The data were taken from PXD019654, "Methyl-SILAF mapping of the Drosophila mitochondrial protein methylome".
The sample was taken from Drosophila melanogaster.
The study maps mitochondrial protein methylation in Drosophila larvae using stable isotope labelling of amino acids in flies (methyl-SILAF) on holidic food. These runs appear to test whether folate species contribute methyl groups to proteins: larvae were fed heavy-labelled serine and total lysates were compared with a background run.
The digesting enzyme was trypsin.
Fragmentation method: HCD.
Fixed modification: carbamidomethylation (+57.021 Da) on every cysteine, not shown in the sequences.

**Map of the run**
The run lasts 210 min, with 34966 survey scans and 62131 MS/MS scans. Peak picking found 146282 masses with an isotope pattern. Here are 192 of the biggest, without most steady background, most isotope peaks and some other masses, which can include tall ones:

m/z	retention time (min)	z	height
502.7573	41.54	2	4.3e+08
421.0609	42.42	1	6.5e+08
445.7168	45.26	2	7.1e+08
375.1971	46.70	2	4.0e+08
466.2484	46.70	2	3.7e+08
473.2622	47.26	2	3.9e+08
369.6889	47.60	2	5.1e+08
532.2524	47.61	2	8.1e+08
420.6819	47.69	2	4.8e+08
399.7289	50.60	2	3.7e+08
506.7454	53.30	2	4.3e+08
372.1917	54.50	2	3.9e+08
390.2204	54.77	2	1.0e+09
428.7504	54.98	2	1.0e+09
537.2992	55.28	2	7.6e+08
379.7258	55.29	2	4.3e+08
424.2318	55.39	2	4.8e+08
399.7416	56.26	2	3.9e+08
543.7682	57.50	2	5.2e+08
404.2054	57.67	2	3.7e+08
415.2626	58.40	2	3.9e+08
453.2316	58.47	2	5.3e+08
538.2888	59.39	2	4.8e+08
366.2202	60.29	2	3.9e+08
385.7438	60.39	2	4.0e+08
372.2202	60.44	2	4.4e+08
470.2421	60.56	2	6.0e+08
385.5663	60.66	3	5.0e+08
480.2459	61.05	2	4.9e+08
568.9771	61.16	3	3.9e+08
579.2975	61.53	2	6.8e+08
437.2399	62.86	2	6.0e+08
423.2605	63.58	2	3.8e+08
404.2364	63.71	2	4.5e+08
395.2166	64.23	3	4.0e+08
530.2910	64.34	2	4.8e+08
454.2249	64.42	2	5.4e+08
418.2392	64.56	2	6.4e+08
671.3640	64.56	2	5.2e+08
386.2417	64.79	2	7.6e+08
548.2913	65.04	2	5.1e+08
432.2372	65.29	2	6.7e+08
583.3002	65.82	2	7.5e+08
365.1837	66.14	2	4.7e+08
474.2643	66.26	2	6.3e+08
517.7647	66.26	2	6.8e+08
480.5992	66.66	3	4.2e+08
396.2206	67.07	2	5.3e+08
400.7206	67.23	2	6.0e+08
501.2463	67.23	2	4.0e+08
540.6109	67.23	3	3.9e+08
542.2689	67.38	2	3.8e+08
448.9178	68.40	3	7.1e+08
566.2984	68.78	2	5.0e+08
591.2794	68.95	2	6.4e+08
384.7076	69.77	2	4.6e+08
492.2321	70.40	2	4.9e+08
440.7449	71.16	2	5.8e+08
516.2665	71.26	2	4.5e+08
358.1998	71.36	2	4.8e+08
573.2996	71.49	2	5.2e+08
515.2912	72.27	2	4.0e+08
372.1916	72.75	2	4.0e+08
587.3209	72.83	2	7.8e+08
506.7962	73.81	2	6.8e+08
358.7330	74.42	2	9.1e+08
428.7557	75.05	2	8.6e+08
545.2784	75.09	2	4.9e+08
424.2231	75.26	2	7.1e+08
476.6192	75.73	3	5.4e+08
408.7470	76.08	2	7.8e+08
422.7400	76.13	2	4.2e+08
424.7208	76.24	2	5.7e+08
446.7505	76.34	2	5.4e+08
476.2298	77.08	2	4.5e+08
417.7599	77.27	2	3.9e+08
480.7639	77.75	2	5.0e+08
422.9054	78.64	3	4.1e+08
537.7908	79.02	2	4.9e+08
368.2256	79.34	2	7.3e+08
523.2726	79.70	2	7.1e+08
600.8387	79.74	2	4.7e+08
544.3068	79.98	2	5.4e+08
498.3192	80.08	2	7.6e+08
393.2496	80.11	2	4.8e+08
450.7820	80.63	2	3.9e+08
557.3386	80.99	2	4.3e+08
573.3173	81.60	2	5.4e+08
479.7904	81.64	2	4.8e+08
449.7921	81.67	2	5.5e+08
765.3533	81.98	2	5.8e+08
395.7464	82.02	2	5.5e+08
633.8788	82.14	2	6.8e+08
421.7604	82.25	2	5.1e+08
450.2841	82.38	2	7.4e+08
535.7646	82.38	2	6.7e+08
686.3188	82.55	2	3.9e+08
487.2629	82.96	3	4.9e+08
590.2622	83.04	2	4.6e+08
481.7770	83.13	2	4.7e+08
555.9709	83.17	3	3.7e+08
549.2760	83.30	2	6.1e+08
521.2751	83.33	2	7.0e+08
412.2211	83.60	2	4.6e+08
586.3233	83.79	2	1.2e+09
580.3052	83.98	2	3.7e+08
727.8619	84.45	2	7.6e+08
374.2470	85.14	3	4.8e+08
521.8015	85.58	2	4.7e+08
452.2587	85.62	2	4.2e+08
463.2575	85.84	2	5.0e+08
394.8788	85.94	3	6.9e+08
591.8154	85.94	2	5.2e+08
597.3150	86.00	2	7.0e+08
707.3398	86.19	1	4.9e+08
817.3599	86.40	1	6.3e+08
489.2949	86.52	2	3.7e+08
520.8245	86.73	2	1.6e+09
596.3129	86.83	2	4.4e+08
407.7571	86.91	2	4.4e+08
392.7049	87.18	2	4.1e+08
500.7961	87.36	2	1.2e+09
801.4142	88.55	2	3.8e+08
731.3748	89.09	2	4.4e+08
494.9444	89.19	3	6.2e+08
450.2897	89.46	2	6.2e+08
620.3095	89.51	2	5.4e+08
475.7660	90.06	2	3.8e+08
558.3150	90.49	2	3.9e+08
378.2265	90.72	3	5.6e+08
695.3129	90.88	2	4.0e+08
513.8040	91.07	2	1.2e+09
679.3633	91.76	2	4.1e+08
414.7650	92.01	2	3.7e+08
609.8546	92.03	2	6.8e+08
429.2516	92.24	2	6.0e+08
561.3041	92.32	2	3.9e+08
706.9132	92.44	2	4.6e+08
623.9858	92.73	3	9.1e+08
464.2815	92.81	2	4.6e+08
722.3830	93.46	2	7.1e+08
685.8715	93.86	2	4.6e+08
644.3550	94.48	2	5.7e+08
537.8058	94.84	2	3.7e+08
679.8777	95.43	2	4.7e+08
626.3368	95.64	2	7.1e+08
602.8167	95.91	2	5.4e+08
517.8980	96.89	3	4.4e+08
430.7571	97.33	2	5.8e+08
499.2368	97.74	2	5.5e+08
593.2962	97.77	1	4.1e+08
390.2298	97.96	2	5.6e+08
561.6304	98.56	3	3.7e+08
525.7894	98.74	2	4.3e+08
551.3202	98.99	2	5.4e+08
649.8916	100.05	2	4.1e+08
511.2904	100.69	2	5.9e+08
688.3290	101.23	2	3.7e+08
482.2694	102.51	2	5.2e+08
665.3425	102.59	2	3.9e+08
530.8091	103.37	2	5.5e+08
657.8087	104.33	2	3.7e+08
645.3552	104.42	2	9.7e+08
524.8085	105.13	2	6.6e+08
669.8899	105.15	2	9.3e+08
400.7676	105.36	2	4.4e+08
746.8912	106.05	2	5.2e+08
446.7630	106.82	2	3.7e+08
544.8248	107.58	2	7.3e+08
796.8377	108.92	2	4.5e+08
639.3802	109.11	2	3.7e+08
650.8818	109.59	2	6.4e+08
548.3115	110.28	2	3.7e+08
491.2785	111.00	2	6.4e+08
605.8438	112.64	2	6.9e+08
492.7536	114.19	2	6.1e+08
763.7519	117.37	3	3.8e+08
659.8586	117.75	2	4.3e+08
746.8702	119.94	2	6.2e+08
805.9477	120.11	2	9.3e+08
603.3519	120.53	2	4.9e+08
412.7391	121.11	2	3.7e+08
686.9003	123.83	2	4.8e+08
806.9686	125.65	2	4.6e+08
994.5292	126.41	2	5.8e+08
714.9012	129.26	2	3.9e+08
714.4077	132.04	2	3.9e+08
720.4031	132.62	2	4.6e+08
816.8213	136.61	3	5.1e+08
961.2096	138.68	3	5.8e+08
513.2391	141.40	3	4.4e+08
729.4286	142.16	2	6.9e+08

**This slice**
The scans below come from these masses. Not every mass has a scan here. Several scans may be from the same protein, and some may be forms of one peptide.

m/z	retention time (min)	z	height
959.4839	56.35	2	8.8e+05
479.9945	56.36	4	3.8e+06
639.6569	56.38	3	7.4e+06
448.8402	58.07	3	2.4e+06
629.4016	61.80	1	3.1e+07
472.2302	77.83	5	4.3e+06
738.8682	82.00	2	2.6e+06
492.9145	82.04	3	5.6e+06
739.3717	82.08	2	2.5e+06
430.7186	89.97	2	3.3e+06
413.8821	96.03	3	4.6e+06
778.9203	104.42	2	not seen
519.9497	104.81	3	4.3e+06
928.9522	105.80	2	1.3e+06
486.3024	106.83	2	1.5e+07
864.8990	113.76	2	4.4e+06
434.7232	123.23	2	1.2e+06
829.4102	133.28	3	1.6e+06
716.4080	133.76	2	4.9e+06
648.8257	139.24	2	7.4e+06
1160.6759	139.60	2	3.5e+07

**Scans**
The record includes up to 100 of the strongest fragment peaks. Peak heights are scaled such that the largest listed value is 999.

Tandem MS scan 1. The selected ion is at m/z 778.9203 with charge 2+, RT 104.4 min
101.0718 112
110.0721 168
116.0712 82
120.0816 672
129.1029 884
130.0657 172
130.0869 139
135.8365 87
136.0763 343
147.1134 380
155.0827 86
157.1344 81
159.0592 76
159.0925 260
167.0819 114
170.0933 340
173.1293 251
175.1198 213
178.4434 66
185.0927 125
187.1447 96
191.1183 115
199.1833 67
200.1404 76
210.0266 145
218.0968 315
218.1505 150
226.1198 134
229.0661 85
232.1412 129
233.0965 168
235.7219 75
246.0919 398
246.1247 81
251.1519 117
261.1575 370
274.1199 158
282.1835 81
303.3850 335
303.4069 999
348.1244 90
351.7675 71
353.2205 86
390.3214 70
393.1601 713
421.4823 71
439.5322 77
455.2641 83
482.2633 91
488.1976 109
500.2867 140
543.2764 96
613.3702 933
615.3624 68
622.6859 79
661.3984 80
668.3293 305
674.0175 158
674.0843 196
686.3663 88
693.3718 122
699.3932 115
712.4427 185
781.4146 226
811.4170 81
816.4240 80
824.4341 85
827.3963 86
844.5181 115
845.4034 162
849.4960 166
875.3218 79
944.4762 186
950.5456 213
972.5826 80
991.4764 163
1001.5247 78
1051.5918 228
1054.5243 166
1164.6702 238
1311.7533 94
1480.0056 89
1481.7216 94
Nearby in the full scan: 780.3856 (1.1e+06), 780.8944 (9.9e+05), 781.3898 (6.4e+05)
Peak identities: 147.1134 -> y1, 261.1575 -> y2, 613.3702 -> y6, 712.4427 -> y7, 849.4960 -> y8, 950.5456 -> y9, 1051.5918 -> y10, 1164.6702 -> y11, 1311.7533 -> y12, 246.0919 -> b2, 393.1601 -> b3, 845.4034 -> b7, 944.4762 -> b8, 129.1029 -> y1-H2O, 130.0869 -> y1-NH3, 229.0661 -> b2-NH3, 827.3963 -> b7-H2O, 218.0968 -> a2, 282.1835 -> internal PAL, 353.2205 -> internal PALA, 110.0721 -> Imm-H, 120.0816 -> Imm-F
Peptide call: NMFLTTHVPALANK
Probability: 99%

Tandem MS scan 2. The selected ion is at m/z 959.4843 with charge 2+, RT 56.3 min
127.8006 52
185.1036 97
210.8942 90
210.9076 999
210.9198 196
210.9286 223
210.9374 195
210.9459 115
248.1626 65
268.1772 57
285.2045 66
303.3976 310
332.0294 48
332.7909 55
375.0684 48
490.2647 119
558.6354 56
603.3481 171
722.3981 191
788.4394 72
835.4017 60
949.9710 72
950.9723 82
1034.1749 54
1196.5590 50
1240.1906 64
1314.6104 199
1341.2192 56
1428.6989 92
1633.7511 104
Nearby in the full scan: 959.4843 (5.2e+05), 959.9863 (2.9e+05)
Peak identities: 248.1626 -> y2, 490.2647 -> y4, 603.3481 -> y5, 285.2045 -> b2, 722.3981 -> b6, 1314.6104 -> b11, 835.4017 -> b14++, 268.1772 -> b2-NH3, 949.9710 -> parent-H2O++
Peptide call: KRPQPDNAEYDINQTK as its M+1 isotope
Probability: 90%

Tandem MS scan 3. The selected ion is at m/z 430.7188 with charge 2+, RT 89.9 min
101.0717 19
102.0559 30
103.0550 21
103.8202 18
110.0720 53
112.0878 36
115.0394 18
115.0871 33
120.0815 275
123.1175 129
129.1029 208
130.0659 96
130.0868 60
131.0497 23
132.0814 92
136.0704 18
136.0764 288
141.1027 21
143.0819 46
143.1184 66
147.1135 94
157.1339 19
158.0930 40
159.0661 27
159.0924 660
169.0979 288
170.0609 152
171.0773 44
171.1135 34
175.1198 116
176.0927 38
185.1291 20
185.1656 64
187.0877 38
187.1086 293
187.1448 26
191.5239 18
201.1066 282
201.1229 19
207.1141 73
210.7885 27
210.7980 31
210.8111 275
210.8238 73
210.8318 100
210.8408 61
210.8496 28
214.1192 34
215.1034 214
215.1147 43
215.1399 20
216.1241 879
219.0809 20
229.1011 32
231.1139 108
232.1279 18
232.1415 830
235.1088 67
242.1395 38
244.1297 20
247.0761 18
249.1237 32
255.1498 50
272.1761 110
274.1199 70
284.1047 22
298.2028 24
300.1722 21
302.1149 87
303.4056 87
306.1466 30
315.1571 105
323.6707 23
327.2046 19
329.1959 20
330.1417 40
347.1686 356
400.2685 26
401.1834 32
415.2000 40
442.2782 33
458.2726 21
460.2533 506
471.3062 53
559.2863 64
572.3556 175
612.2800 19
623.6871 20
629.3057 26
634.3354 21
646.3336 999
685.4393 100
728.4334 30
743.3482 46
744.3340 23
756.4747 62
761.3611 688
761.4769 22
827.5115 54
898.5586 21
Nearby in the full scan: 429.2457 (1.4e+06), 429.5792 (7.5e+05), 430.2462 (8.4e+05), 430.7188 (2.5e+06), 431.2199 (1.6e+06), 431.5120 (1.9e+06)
Peak identities: 175.1198 -> y1, 232.1415 -> y2, 347.1686 -> y3, 460.2533 -> y4, 646.3336 -> y5, 323.6707 -> y5++, 761.3611 -> y6, 215.1034 -> b2, 401.1834 -> b3, 158.0930 -> y1-NH3, 215.1147 -> y2-NH3, 330.1417 -> y3-NH3, 629.3057 -> y5-NH3, 315.1571 -> y5-NH3++, 743.3482 -> y6-H2O, 744.3340 -> y6-NH3, 187.1086 -> a2, 272.1761 -> internal WL-CO, 274.1199 -> internal DW-CO, 300.1722 -> internal WL, 302.1149 -> internal DW, 415.2000 -> internal DWL, 112.0878 -> Imm-R-NH3, 159.0924 -> Imm-W
Peptide call: VDWLDGR
Probability: 99%

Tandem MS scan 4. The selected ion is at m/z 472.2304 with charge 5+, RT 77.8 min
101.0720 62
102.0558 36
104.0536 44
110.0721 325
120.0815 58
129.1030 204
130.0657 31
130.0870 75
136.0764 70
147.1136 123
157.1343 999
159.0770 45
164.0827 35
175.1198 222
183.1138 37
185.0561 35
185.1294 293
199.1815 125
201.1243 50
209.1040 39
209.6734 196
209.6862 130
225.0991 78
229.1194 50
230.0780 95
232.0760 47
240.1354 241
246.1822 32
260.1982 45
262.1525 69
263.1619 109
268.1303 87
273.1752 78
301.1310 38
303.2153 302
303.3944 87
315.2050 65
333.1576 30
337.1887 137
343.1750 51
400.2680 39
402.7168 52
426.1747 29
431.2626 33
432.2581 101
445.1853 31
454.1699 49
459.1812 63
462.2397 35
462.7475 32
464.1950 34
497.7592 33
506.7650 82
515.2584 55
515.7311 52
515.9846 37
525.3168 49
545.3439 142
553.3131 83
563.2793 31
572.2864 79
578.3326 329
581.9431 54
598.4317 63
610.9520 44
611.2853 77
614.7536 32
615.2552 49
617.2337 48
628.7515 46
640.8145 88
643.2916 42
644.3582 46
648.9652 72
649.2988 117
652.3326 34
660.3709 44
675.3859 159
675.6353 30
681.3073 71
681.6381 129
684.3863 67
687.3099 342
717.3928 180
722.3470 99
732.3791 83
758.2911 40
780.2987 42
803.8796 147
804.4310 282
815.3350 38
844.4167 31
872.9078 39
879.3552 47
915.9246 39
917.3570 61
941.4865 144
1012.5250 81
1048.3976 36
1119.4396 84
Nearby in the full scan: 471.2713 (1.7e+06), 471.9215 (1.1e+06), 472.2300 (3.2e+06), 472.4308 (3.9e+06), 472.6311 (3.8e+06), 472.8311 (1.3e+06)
Peak identities: none
Peptide call: unassigned

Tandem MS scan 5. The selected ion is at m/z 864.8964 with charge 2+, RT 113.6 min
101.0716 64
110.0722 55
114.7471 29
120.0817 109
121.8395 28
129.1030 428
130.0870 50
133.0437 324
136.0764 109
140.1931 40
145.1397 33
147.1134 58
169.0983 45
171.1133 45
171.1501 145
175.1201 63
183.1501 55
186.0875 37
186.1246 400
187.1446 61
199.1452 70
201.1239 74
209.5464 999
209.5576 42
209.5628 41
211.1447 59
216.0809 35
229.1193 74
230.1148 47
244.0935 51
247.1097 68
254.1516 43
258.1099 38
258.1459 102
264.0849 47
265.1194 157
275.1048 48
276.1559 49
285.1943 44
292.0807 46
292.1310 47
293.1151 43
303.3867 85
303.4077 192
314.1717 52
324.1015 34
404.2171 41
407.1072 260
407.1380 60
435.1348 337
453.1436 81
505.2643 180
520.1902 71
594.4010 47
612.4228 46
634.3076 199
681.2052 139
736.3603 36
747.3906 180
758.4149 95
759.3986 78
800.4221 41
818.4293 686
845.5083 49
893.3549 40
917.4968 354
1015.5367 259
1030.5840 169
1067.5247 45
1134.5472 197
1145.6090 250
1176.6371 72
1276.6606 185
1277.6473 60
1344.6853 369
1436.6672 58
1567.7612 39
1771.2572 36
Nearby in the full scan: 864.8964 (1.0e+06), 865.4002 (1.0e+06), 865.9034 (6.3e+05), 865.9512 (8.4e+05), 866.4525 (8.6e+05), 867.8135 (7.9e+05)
Peak identities: 147.1134 -> y1, 276.1559 -> y2, 404.2171 -> y3, 505.2643 -> y4, 634.3076 -> y5, 747.3906 -> y6, 818.4293 -> y7, 917.4968 -> y8, 1030.5840 -> y9, 1145.6090 -> y10, 1276.6606 -> y11, 293.1151 -> b2, 453.1436 -> b3, 129.1030 -> y1-H2O, 130.0870 -> y1-NH3, 258.1459 -> y2-H2O, 800.4221 -> y7-H2O, 275.1048 -> b2-H2O, 435.1348 -> b3-H2O, 681.2052 -> b5-H2O, 893.3549 -> b7-H2O, 265.1194 -> a2, 314.1717 -> internal ALE, 407.1072 -> internal CMD, 520.1902 -> internal CMDL, 101.0716 -> Imm-Q, 133.0437 -> Imm-C(cam), 136.0764 -> Imm-Y
Peptide call: EYCMDLVALETQEK
Probability: 99%

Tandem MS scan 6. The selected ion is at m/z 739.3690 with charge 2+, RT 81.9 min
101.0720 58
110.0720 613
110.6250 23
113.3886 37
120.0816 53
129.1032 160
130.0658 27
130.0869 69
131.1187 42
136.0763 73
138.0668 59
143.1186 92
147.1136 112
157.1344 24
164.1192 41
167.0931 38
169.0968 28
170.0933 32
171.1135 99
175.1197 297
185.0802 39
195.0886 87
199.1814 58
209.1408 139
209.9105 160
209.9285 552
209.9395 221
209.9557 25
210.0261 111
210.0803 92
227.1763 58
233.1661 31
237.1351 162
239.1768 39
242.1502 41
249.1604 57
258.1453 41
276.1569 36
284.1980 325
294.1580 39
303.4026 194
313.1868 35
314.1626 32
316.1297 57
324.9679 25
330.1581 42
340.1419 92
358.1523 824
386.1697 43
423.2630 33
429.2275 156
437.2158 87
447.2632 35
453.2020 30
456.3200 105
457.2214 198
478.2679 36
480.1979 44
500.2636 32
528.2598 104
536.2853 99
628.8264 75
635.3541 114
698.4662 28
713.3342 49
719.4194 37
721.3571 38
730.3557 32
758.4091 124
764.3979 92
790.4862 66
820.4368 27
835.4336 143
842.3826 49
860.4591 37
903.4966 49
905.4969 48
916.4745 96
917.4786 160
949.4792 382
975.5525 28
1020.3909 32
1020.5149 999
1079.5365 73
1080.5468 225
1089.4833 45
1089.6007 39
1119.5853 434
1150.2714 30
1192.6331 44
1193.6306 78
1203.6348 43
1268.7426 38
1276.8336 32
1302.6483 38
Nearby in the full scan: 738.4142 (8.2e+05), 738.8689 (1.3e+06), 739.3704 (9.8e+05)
Peak identities: 175.1197 -> y1, 437.2158 -> y3, 536.2853 -> y4, 635.3541 -> y5, 764.3979 -> y6, 835.4336 -> y7, 949.4792 -> y8, 1020.5149 -> y9, 1119.5853 -> y10, 628.8264 -> y11++, 358.1523 -> b3, 457.2214 -> b4, 528.2598 -> b5, 713.3342 -> b7, 842.3826 -> b8, 340.1419 -> b3-H2O, 330.1581 -> a3, 429.2275 -> a4, 500.2636 -> a5, 730.3557 -> parent-NH3++, 143.1186 -> internal VA-CO, 167.0931 -> internal GH-CO, 171.1135 -> internal VA, 195.0886 -> internal GH, 209.1408 -> internal HV-CO, 237.1351 -> internal HV, 294.1580 -> internal GHV, 386.1697 -> internal ANAE, 110.0720 -> Imm-H, 120.0816 -> Imm-F, 136.0763 -> Imm-Y
Peptide call: YGHVANAEVVFDR as its M+1 isotope
Probability: 99%

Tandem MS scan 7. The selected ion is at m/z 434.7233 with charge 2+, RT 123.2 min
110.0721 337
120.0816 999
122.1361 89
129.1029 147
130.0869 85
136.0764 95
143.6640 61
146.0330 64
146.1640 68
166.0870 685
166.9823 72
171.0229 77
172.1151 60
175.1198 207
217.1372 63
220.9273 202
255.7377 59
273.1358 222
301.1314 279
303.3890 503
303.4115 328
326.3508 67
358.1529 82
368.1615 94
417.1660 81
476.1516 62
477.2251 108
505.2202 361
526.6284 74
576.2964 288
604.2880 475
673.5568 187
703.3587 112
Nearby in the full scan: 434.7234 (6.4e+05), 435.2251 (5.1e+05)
Peak identities: 166.0870 -> y1, 301.1314 -> b2, 358.1529 -> b3, 505.2202 -> b4, 604.2880 -> b5, 703.3587 -> b6, 273.1358 -> a2, 477.2251 -> a4, 576.2964 -> a5, 368.1615 -> internal YGF, 110.0721 -> Imm-H, 120.0816 -> Imm-F, 136.0764 -> Imm-Y
Peptide call: HYGFVVF
Probability: 95%

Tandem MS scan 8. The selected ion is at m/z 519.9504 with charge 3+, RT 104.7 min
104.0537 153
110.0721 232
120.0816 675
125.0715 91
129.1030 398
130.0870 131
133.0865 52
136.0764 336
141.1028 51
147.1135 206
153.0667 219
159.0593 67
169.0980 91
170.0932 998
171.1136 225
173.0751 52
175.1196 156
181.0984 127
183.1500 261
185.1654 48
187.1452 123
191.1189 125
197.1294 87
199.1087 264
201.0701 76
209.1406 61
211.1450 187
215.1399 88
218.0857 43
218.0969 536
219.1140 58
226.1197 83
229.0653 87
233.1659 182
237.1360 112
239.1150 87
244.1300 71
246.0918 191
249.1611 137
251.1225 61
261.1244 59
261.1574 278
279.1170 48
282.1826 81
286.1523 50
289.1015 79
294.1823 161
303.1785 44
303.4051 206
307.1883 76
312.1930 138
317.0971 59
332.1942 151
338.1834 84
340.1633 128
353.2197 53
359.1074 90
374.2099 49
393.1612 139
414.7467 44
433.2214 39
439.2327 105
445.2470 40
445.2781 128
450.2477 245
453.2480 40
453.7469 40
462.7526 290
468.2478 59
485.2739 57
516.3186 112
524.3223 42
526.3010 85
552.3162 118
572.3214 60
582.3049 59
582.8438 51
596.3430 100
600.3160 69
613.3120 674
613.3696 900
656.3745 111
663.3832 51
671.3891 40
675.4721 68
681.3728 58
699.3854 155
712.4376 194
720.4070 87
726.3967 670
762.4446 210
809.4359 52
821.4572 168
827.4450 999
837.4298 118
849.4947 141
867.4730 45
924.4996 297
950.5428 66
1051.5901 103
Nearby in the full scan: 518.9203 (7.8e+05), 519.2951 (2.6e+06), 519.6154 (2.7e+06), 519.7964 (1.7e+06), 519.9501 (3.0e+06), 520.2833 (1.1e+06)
Peak identities: 147.1135 -> y1, 261.1574 -> y2, 332.1942 -> y3, 445.2781 -> y4, 516.3186 -> y5, 613.3696 -> y6, 307.1883 -> y6++, 712.4376 -> y7, 849.4947 -> y8, 950.5428 -> y9, 1051.5901 -> y10, 526.3010 -> y10++, 582.8438 -> y11++, 656.3745 -> y12++, 246.0918 -> b2, 393.1612 -> b3, 129.1030 -> y1-H2O, 130.0870 -> y1-NH3, 244.1300 -> y2-NH3, 596.3430 -> y6-NH3, 229.0653 -> b2-NH3, 218.0969 -> a2, 282.1826 -> internal PAL, 338.1834 -> internal THV, 340.1633 -> internal TTH, 353.2197 -> internal PALA, 439.2327 -> internal TTHV, 453.2480 -> internal LTTH, 104.0537 -> Imm-M, 110.0721 -> Imm-H, 120.0816 -> Imm-F
Peptide call: NMFLTTHVPALANK as its M+1 isotope
Probability: 99%

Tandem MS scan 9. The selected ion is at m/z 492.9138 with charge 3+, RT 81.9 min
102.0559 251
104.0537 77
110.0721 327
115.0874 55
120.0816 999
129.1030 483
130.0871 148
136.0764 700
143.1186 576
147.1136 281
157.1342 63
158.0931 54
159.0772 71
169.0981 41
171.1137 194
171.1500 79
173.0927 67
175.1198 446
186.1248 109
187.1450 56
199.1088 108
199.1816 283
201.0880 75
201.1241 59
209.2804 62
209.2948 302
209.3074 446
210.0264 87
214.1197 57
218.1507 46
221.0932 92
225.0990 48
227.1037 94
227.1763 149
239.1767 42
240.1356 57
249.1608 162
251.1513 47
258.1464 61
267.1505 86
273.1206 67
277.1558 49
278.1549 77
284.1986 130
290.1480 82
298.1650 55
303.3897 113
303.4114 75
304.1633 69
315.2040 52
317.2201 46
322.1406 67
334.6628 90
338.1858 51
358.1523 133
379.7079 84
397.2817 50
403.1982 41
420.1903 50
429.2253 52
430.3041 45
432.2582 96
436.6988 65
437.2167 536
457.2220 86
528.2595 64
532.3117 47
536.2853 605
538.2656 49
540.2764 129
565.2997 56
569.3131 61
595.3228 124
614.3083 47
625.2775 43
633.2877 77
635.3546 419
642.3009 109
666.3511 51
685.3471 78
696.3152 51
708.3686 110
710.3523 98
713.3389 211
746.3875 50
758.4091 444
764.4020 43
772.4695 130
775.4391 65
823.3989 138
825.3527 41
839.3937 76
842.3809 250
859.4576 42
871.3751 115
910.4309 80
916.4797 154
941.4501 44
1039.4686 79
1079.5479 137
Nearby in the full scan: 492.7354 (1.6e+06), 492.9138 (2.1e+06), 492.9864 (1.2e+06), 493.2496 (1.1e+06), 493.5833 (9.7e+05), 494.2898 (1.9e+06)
Peak identities: 175.1198 -> y1, 290.1480 -> y2, 437.2167 -> y3, 536.2853 -> y4, 635.3546 -> y5, 764.4020 -> y6, 221.0932 -> b2, 358.1523 -> b3, 457.2220 -> b4, 528.2595 -> b5, 642.3009 -> b6, 713.3389 -> b7, 842.3809 -> b8, 941.4501 -> b9, 158.0931 -> y1-NH3, 273.1206 -> y2-NH3, 420.1903 -> y3-NH3, 746.3875 -> y6-H2O, 625.2775 -> b6-NH3, 696.3152 -> b7-NH3, 825.3527 -> b8-NH3, 429.2253 -> a4, 614.3083 -> a6, 685.3471 -> a7, 102.0559 -> Imm-E, 110.0721 -> Imm-H, 120.0816 -> Imm-F, 136.0764 -> Imm-Y
Peptide call: YGHVANAEVVFDR
Probability: 99%

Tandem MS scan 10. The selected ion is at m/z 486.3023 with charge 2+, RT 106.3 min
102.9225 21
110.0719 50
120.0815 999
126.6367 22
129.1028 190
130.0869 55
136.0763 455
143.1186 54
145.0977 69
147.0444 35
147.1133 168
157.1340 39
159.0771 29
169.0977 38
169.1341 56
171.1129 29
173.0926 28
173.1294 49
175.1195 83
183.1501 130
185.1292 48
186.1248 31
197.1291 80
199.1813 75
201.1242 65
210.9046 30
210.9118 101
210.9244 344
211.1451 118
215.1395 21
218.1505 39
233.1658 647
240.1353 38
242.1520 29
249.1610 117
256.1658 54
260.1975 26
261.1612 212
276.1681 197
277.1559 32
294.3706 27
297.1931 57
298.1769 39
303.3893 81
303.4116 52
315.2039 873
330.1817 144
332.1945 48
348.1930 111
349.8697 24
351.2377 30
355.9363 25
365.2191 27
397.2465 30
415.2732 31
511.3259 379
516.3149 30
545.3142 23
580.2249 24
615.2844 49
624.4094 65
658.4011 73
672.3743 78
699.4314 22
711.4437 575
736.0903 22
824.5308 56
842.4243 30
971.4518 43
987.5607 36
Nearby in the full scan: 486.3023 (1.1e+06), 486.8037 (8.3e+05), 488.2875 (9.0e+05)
Peak identities: 147.1133 -> y1, 218.1505 -> y2, 315.2039 -> y3, 511.3259 -> y5, 256.1658 -> y5++, 624.4094 -> y6, 711.4437 -> y7, 824.5308 -> y8, 261.1612 -> b2, 348.1930 -> b3, 129.1028 -> y1-H2O, 130.0869 -> y1-NH3, 201.1242 -> y2-NH3, 297.1931 -> y3-H2O, 298.1769 -> y3-NH3, 397.2465 -> y4-NH3, 330.1817 -> b3-H2O, 233.1658 -> a2, 169.0977 -> internal PA, 169.1341 -> internal PV-CO, 183.1501 -> internal LP-CO, 197.1291 -> internal PV, 211.1451 -> internal LP, 365.2191 -> internal PVPA, 120.0815 -> Imm-F
Peptide call: FLSLPVPAK
Probability: 99%

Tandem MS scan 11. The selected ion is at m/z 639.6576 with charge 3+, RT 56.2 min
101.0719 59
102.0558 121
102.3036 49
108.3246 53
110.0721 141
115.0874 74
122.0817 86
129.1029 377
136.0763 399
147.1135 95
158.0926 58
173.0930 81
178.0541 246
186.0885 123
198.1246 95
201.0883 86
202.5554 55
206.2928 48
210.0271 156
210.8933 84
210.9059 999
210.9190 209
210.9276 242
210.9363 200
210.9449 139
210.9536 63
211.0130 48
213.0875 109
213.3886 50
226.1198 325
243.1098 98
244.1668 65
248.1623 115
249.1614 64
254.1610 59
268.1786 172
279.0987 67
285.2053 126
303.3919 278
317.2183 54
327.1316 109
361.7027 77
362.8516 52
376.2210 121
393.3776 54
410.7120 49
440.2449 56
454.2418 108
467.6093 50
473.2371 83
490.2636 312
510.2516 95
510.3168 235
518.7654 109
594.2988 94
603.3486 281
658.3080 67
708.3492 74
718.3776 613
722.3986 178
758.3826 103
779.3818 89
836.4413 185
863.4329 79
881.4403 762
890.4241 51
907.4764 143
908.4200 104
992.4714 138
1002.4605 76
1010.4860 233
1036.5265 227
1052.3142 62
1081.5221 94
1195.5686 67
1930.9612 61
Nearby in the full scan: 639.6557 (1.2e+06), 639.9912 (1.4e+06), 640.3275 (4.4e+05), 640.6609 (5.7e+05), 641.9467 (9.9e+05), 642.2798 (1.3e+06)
Peak identities: 147.1135 -> y1, 248.1623 -> y2, 376.2210 -> y3, 490.2636 -> y4, 603.3486 -> y5, 718.3776 -> y6, 881.4403 -> y7, 1010.4860 -> y8, 1081.5221 -> y9, 1195.5686 -> y10, 285.2053 -> b2, 510.3168 -> b4, 722.3986 -> b6, 361.7027 -> b6++, 836.4413 -> b7, 907.4764 -> b8, 454.2418 -> b8++, 1036.5265 -> b9, 518.7654 -> b9++, 129.1029 -> y1-H2O, 473.2371 -> y4-NH3, 863.4329 -> y7-H2O, 992.4714 -> y8-H2O, 268.1786 -> b2-NH3, 510.2516 -> b9-NH3++, 158.0926 -> internal NA-CO, 173.0930 -> internal AE-CO, 186.0885 -> internal NA, 198.1246 -> internal PQ-CO, 201.0883 -> internal AE, 213.0875 -> internal PD, 226.1198 -> internal PQ, 243.1098 -> internal NQ, 254.1610 -> internal RP, 279.0987 -> internal YD, 327.1316 -> internal PDN, 101.0719 -> Imm-Q, 102.0558 -> Imm-E, 136.0763 -> Imm-Y
Peptide call: KRPQPDNAEYDINQTK
Probability: 99%

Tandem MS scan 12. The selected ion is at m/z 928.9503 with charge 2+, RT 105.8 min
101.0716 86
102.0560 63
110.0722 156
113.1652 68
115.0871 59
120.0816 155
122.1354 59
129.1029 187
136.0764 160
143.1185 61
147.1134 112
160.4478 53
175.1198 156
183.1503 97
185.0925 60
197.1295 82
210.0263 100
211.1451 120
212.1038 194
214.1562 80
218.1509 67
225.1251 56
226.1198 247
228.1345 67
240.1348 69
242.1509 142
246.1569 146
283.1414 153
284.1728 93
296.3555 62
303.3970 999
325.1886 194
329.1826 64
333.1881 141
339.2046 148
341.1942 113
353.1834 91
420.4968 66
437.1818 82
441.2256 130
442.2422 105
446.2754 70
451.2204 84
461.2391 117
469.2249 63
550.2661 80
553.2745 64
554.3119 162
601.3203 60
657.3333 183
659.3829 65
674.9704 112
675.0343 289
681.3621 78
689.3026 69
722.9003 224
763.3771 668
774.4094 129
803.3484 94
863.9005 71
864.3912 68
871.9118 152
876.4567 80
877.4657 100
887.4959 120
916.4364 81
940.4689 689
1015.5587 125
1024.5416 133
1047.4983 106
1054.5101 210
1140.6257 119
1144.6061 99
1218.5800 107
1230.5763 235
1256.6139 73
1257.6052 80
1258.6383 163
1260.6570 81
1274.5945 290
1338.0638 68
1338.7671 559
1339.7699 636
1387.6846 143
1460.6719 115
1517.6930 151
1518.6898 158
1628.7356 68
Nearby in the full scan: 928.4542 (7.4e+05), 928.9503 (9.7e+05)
Peak identities: 147.1134 -> y1, 284.1728 -> y2, 341.1942 -> y3, 442.2422 -> y4, 657.3333 -> y6, 940.4689 -> y8, 1054.5101 -> y9, 1274.5945 -> y11, 1460.6719 -> y12, 1517.6930 -> y13, 871.9118 -> y15++, 211.1451 -> b2, 339.2046 -> b3, 916.4364 -> b8, 129.1029 -> y1-H2O, 553.2745 -> y5-NH3, 1628.7356 -> y14-NH3, 183.1503 -> a2, 283.1414 -> internal PQG, 689.3026 -> internal PQGWGY, 101.0716 -> Imm-Q, 110.0722 -> Imm-H, 136.0764 -> Imm-Y, 1518.6898 -> y13 M+1
Peptide call: IPQGWGYNPWSQTGHK as its M+1 isotope
Probability: 99%

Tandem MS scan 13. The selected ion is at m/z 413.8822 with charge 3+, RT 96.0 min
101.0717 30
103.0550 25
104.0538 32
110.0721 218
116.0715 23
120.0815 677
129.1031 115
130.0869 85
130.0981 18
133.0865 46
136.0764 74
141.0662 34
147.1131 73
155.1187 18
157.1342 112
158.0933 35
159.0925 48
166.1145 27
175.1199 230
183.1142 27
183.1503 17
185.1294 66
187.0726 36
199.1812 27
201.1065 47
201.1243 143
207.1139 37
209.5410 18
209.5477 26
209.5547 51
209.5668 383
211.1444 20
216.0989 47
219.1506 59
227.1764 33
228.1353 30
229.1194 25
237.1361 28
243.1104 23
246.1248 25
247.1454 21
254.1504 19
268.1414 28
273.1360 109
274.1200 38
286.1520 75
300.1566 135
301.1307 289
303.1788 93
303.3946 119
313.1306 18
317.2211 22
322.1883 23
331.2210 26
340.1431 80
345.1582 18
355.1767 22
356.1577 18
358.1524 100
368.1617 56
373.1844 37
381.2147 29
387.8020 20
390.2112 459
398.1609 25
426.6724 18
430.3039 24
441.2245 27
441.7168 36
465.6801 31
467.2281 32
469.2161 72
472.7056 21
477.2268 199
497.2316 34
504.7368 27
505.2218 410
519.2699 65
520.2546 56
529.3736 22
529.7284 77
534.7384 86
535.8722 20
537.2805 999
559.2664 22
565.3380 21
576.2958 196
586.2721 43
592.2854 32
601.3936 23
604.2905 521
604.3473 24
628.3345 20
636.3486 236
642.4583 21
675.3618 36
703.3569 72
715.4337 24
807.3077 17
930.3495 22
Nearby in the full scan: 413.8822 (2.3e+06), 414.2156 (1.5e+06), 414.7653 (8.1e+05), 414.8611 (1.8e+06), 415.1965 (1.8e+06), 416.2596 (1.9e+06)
Compared with scan 7, the neutral mass is about 371.19 Da heavier. Recurring here: scan 7's b2, b3, b4, b5 and b6. Moved by the same mass: scan 7's y1 to 537.2805 (y4 here).
Peak identities: 175.1199 -> y1, 303.1788 -> y2, 390.2112 -> y3, 537.2805 -> y4, 636.3486 -> y5, 301.1307 -> b2, 358.1524 -> b3, 505.2218 -> b4, 604.2905 -> b5, 703.3569 -> b6, 158.0933 -> y1-NH3, 286.1520 -> y2-NH3, 373.1844 -> y3-NH3, 519.2699 -> y4-H2O, 520.2546 -> y4-NH3, 340.1431 -> b3-H2O, 273.1360 -> a2, 477.2268 -> a4, 576.2958 -> a5, 675.3618 -> a6, 216.0989 -> internal SQ, 219.1506 -> internal FV-CO, 247.1454 -> internal FV, 368.1617 -> internal YGF, 467.2281 -> internal YGFV, 101.0717 -> Imm-Q, 110.0721 -> Imm-H, 120.0815 -> Imm-F, 136.0764 -> Imm-Y
Peptide call: HYGFVVFSQR
Probability: 99%

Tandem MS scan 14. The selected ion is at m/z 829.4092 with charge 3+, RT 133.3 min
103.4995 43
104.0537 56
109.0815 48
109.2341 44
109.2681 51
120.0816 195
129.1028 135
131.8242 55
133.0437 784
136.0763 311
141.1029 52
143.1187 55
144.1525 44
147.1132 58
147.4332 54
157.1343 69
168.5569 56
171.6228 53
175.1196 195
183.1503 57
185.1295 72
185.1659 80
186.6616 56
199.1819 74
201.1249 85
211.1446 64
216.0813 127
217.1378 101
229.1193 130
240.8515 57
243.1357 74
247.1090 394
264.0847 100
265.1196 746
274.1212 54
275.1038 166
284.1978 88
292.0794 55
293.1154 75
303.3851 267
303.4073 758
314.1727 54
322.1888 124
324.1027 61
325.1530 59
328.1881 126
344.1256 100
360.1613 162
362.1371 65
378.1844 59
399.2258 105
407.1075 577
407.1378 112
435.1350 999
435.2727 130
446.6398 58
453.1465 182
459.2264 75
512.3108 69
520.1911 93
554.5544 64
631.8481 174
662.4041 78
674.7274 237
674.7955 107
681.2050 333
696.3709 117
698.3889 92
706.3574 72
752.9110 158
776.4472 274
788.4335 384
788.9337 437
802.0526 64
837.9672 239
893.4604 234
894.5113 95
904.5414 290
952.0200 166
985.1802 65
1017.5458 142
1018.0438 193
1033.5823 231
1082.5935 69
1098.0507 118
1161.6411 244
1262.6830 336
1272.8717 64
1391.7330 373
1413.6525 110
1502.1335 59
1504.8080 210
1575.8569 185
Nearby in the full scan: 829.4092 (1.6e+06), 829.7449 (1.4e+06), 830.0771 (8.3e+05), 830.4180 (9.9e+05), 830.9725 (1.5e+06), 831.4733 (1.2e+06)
Against scan 5, the neutral mass is about 757.43 Da heavier. Shared peaks include that scan's b2 and b3. Shifted by that mass: that scan's y1 to 904.5414 (y7 here), y2 to 1033.5823 (y8 here), y3 to 1161.6411 (y9 here), y4 to 1262.6830 (y10 here), y5 to 1391.7330 (y11 here).
Peak identities: 175.1196 -> y1, 322.1888 -> y2, 435.2727 -> y3, 662.4041 -> y5, 776.4472 -> y6, 904.5414 -> y7, 1033.5823 -> y8, 1161.6411 -> y9, 1262.6830 -> y10, 631.8481 -> y10++, 1391.7330 -> y11, 696.3709 -> y11++, 1504.8080 -> y12, 752.9110 -> y12++, 1575.8569 -> y13, 788.4335 -> y13++, 837.9672 -> y14++, 894.5113 -> y15++, 952.0200 -> y16++, 1017.5458 -> y17++, 293.1154 -> b2, 453.1465 -> b3, 275.1038 -> b2-H2O, 435.1350 -> b3-H2O, 681.2050 -> b5-H2O, 265.1196 -> a2, 157.1343 -> internal AL-CO, 185.1295 -> internal AL, 201.1249 -> internal DL-CO, 229.1193 -> internal DL, 243.1357 -> internal LE, 264.0847 -> internal CM-CO, 284.1978 -> internal LVA, 292.0794 -> internal CM, 314.1727 -> internal ALE, 324.1027 -> internal YC, 328.1881 -> internal DLV, 360.1613 -> internal MDL, 399.2258 -> internal DLVA, 407.1075 -> internal CMD, 459.2264 -> internal MDLV, 520.1911 -> internal CMDL, 104.0537 -> Imm-M, 120.0816 -> Imm-F, 133.0437 -> Imm-C(cam), 136.0763 -> Imm-Y, 788.9337 -> y13++ M+1, 1018.0438 -> y17++ M+1
Peptide call: EYCMDLVALETQEKNNLIFR
Probability: 99%

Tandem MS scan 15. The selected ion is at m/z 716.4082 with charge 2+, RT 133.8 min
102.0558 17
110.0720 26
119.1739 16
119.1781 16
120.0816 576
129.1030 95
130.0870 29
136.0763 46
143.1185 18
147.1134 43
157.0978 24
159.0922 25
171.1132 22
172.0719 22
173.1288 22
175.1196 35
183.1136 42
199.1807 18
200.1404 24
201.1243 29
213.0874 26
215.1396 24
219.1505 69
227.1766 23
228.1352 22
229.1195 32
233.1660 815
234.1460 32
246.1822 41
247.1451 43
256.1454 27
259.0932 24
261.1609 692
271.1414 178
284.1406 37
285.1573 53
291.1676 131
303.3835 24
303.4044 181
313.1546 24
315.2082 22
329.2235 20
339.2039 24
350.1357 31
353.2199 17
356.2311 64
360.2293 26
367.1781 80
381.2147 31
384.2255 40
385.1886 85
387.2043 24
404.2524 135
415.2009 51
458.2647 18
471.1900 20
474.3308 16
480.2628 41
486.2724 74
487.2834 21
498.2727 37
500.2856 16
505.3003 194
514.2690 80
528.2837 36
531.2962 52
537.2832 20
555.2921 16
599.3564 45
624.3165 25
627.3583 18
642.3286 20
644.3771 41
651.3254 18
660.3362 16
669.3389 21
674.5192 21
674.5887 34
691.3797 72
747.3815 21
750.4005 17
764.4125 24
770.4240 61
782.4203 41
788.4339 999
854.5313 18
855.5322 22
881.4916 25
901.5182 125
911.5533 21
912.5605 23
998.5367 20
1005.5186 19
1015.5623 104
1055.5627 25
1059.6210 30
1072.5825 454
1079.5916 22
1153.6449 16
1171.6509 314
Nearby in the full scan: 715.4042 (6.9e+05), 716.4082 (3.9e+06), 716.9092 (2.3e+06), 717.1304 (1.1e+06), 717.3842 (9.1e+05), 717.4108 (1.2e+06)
Peak identities: 147.1134 -> y1, 234.1460 -> y2, 291.1676 -> y3, 404.2524 -> y4, 505.3003 -> y5, 691.3797 -> y6, 788.4339 -> y7, 901.5182 -> y8, 1015.5623 -> y9, 1072.5825 -> y10, 1171.6509 -> y11, 261.1609 -> b2, 360.2293 -> b3, 531.2962 -> b5, 644.3771 -> b6, 129.1030 -> y1-H2O, 130.0870 -> y1-NH3, 770.4240 -> y7-H2O, 998.5367 -> y9-NH3, 1055.5627 -> y10-NH3, 528.2837 -> y10-NH3++, 1153.6449 -> y11-H2O, 514.2690 -> b5-NH3, 627.3583 -> b6-NH3, 233.1660 -> a2, 143.1185 -> internal IG-CO, 157.0978 -> internal VG, 171.1132 -> internal IG, 172.0719 -> internal GN, 200.1404 -> internal NL-CO, 215.1396 -> internal TI, 219.1505 -> internal FV-CO, 228.1352 -> internal NL, 247.1451 -> internal FV, 256.1454 -> internal PW-CO, 271.1414 -> internal VGN, 284.1406 -> internal PW, 285.1573 -> internal GNL, 367.1781 -> internal PWT-H2O, 384.2255 -> internal VGNL, 385.1886 -> internal PWT, 498.2727 -> internal LPWT, 555.2921 -> internal PWTIG, 642.3286 -> internal PWTIGS, 120.0816 -> Imm-F, 159.0922 -> Imm-W
Peptide call: LFVGNLPWTIGSK
Probability: 99%

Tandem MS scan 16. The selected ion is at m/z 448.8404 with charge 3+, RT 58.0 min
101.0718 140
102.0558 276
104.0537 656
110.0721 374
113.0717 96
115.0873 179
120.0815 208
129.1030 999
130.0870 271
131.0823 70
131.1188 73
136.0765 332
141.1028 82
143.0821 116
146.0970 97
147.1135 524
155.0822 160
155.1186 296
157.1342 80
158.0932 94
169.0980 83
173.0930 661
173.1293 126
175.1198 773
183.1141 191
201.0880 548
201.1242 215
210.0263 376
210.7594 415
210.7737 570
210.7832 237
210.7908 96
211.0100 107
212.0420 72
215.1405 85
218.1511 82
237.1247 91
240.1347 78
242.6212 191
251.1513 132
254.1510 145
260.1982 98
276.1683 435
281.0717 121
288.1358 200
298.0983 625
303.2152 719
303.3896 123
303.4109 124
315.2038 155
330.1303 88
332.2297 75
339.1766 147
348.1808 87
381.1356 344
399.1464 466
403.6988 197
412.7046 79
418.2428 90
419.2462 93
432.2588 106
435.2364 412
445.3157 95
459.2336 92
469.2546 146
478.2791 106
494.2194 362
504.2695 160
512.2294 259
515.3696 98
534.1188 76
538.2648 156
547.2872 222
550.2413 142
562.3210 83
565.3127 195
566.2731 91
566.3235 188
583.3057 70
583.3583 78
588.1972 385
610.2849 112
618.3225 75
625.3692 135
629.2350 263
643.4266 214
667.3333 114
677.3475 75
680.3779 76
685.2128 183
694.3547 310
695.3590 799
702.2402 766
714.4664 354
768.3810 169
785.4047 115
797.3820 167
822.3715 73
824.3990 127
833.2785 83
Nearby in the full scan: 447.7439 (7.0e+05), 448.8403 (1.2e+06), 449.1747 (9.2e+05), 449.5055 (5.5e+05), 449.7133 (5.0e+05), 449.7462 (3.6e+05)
Peak identities: none
Peptide call: no peptide assigned

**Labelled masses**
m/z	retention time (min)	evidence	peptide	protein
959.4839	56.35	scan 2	KRPQPDNAEYDINQTK as its M+1 isotope	slf
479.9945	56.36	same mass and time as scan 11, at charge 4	KRPQPDNAEYDINQTK	slf
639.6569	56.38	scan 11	KRPQPDNAEYDINQTK	slf
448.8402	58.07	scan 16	unlabelled	-
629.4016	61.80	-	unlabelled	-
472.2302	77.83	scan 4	unlabelled	-
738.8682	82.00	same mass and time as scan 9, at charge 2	YGHVANAEVVFDR	IP20449p (B3DNE9)
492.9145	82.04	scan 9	YGHVANAEVVFDR	IP20449p (B3DNE9)
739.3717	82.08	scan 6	YGHVANAEVVFDR as its M+1 isotope	IP20449p (B3DNE9)
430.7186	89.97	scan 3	VDWLDGR	slf
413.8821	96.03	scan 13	HYGFVVFSQR	IP20449p (B3DNE9)
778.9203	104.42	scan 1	NMFLTTHVPALANK	slf
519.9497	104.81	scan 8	NMFLTTHVPALANK as its M+1 isotope	slf
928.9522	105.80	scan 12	IPQGWGYNPWSQTGHK as its M+1 isotope	slf
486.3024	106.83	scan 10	FLSLPVPAK	slf
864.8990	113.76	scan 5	EYCMDLVALETQEK	slf
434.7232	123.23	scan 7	HYGFVVF	IP20449p (B3DNE9)
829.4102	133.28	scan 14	EYCMDLVALETQEKNNLIFR	slf
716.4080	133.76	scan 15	LFVGNLPWTIGSK	IP20449p (B3DNE9)
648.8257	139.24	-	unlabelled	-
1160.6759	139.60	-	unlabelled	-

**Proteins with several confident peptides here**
- Scans 1, 2, 3, 5, 8, 10, 11, 12 and 14: 7 peptides of HL04814p (slf, Q8SZK9). These scans cover residues 33-41, 55-68, 70-76, 81-100 and 151-182 of its 231 residues.
- Scans 6, 7, 9, 13 and 15: 4 peptides of IP20449p (CG8021-RA, B3DNE9). These scans cover residues 13-25, 34-46 and 53-62 of its 92 residues.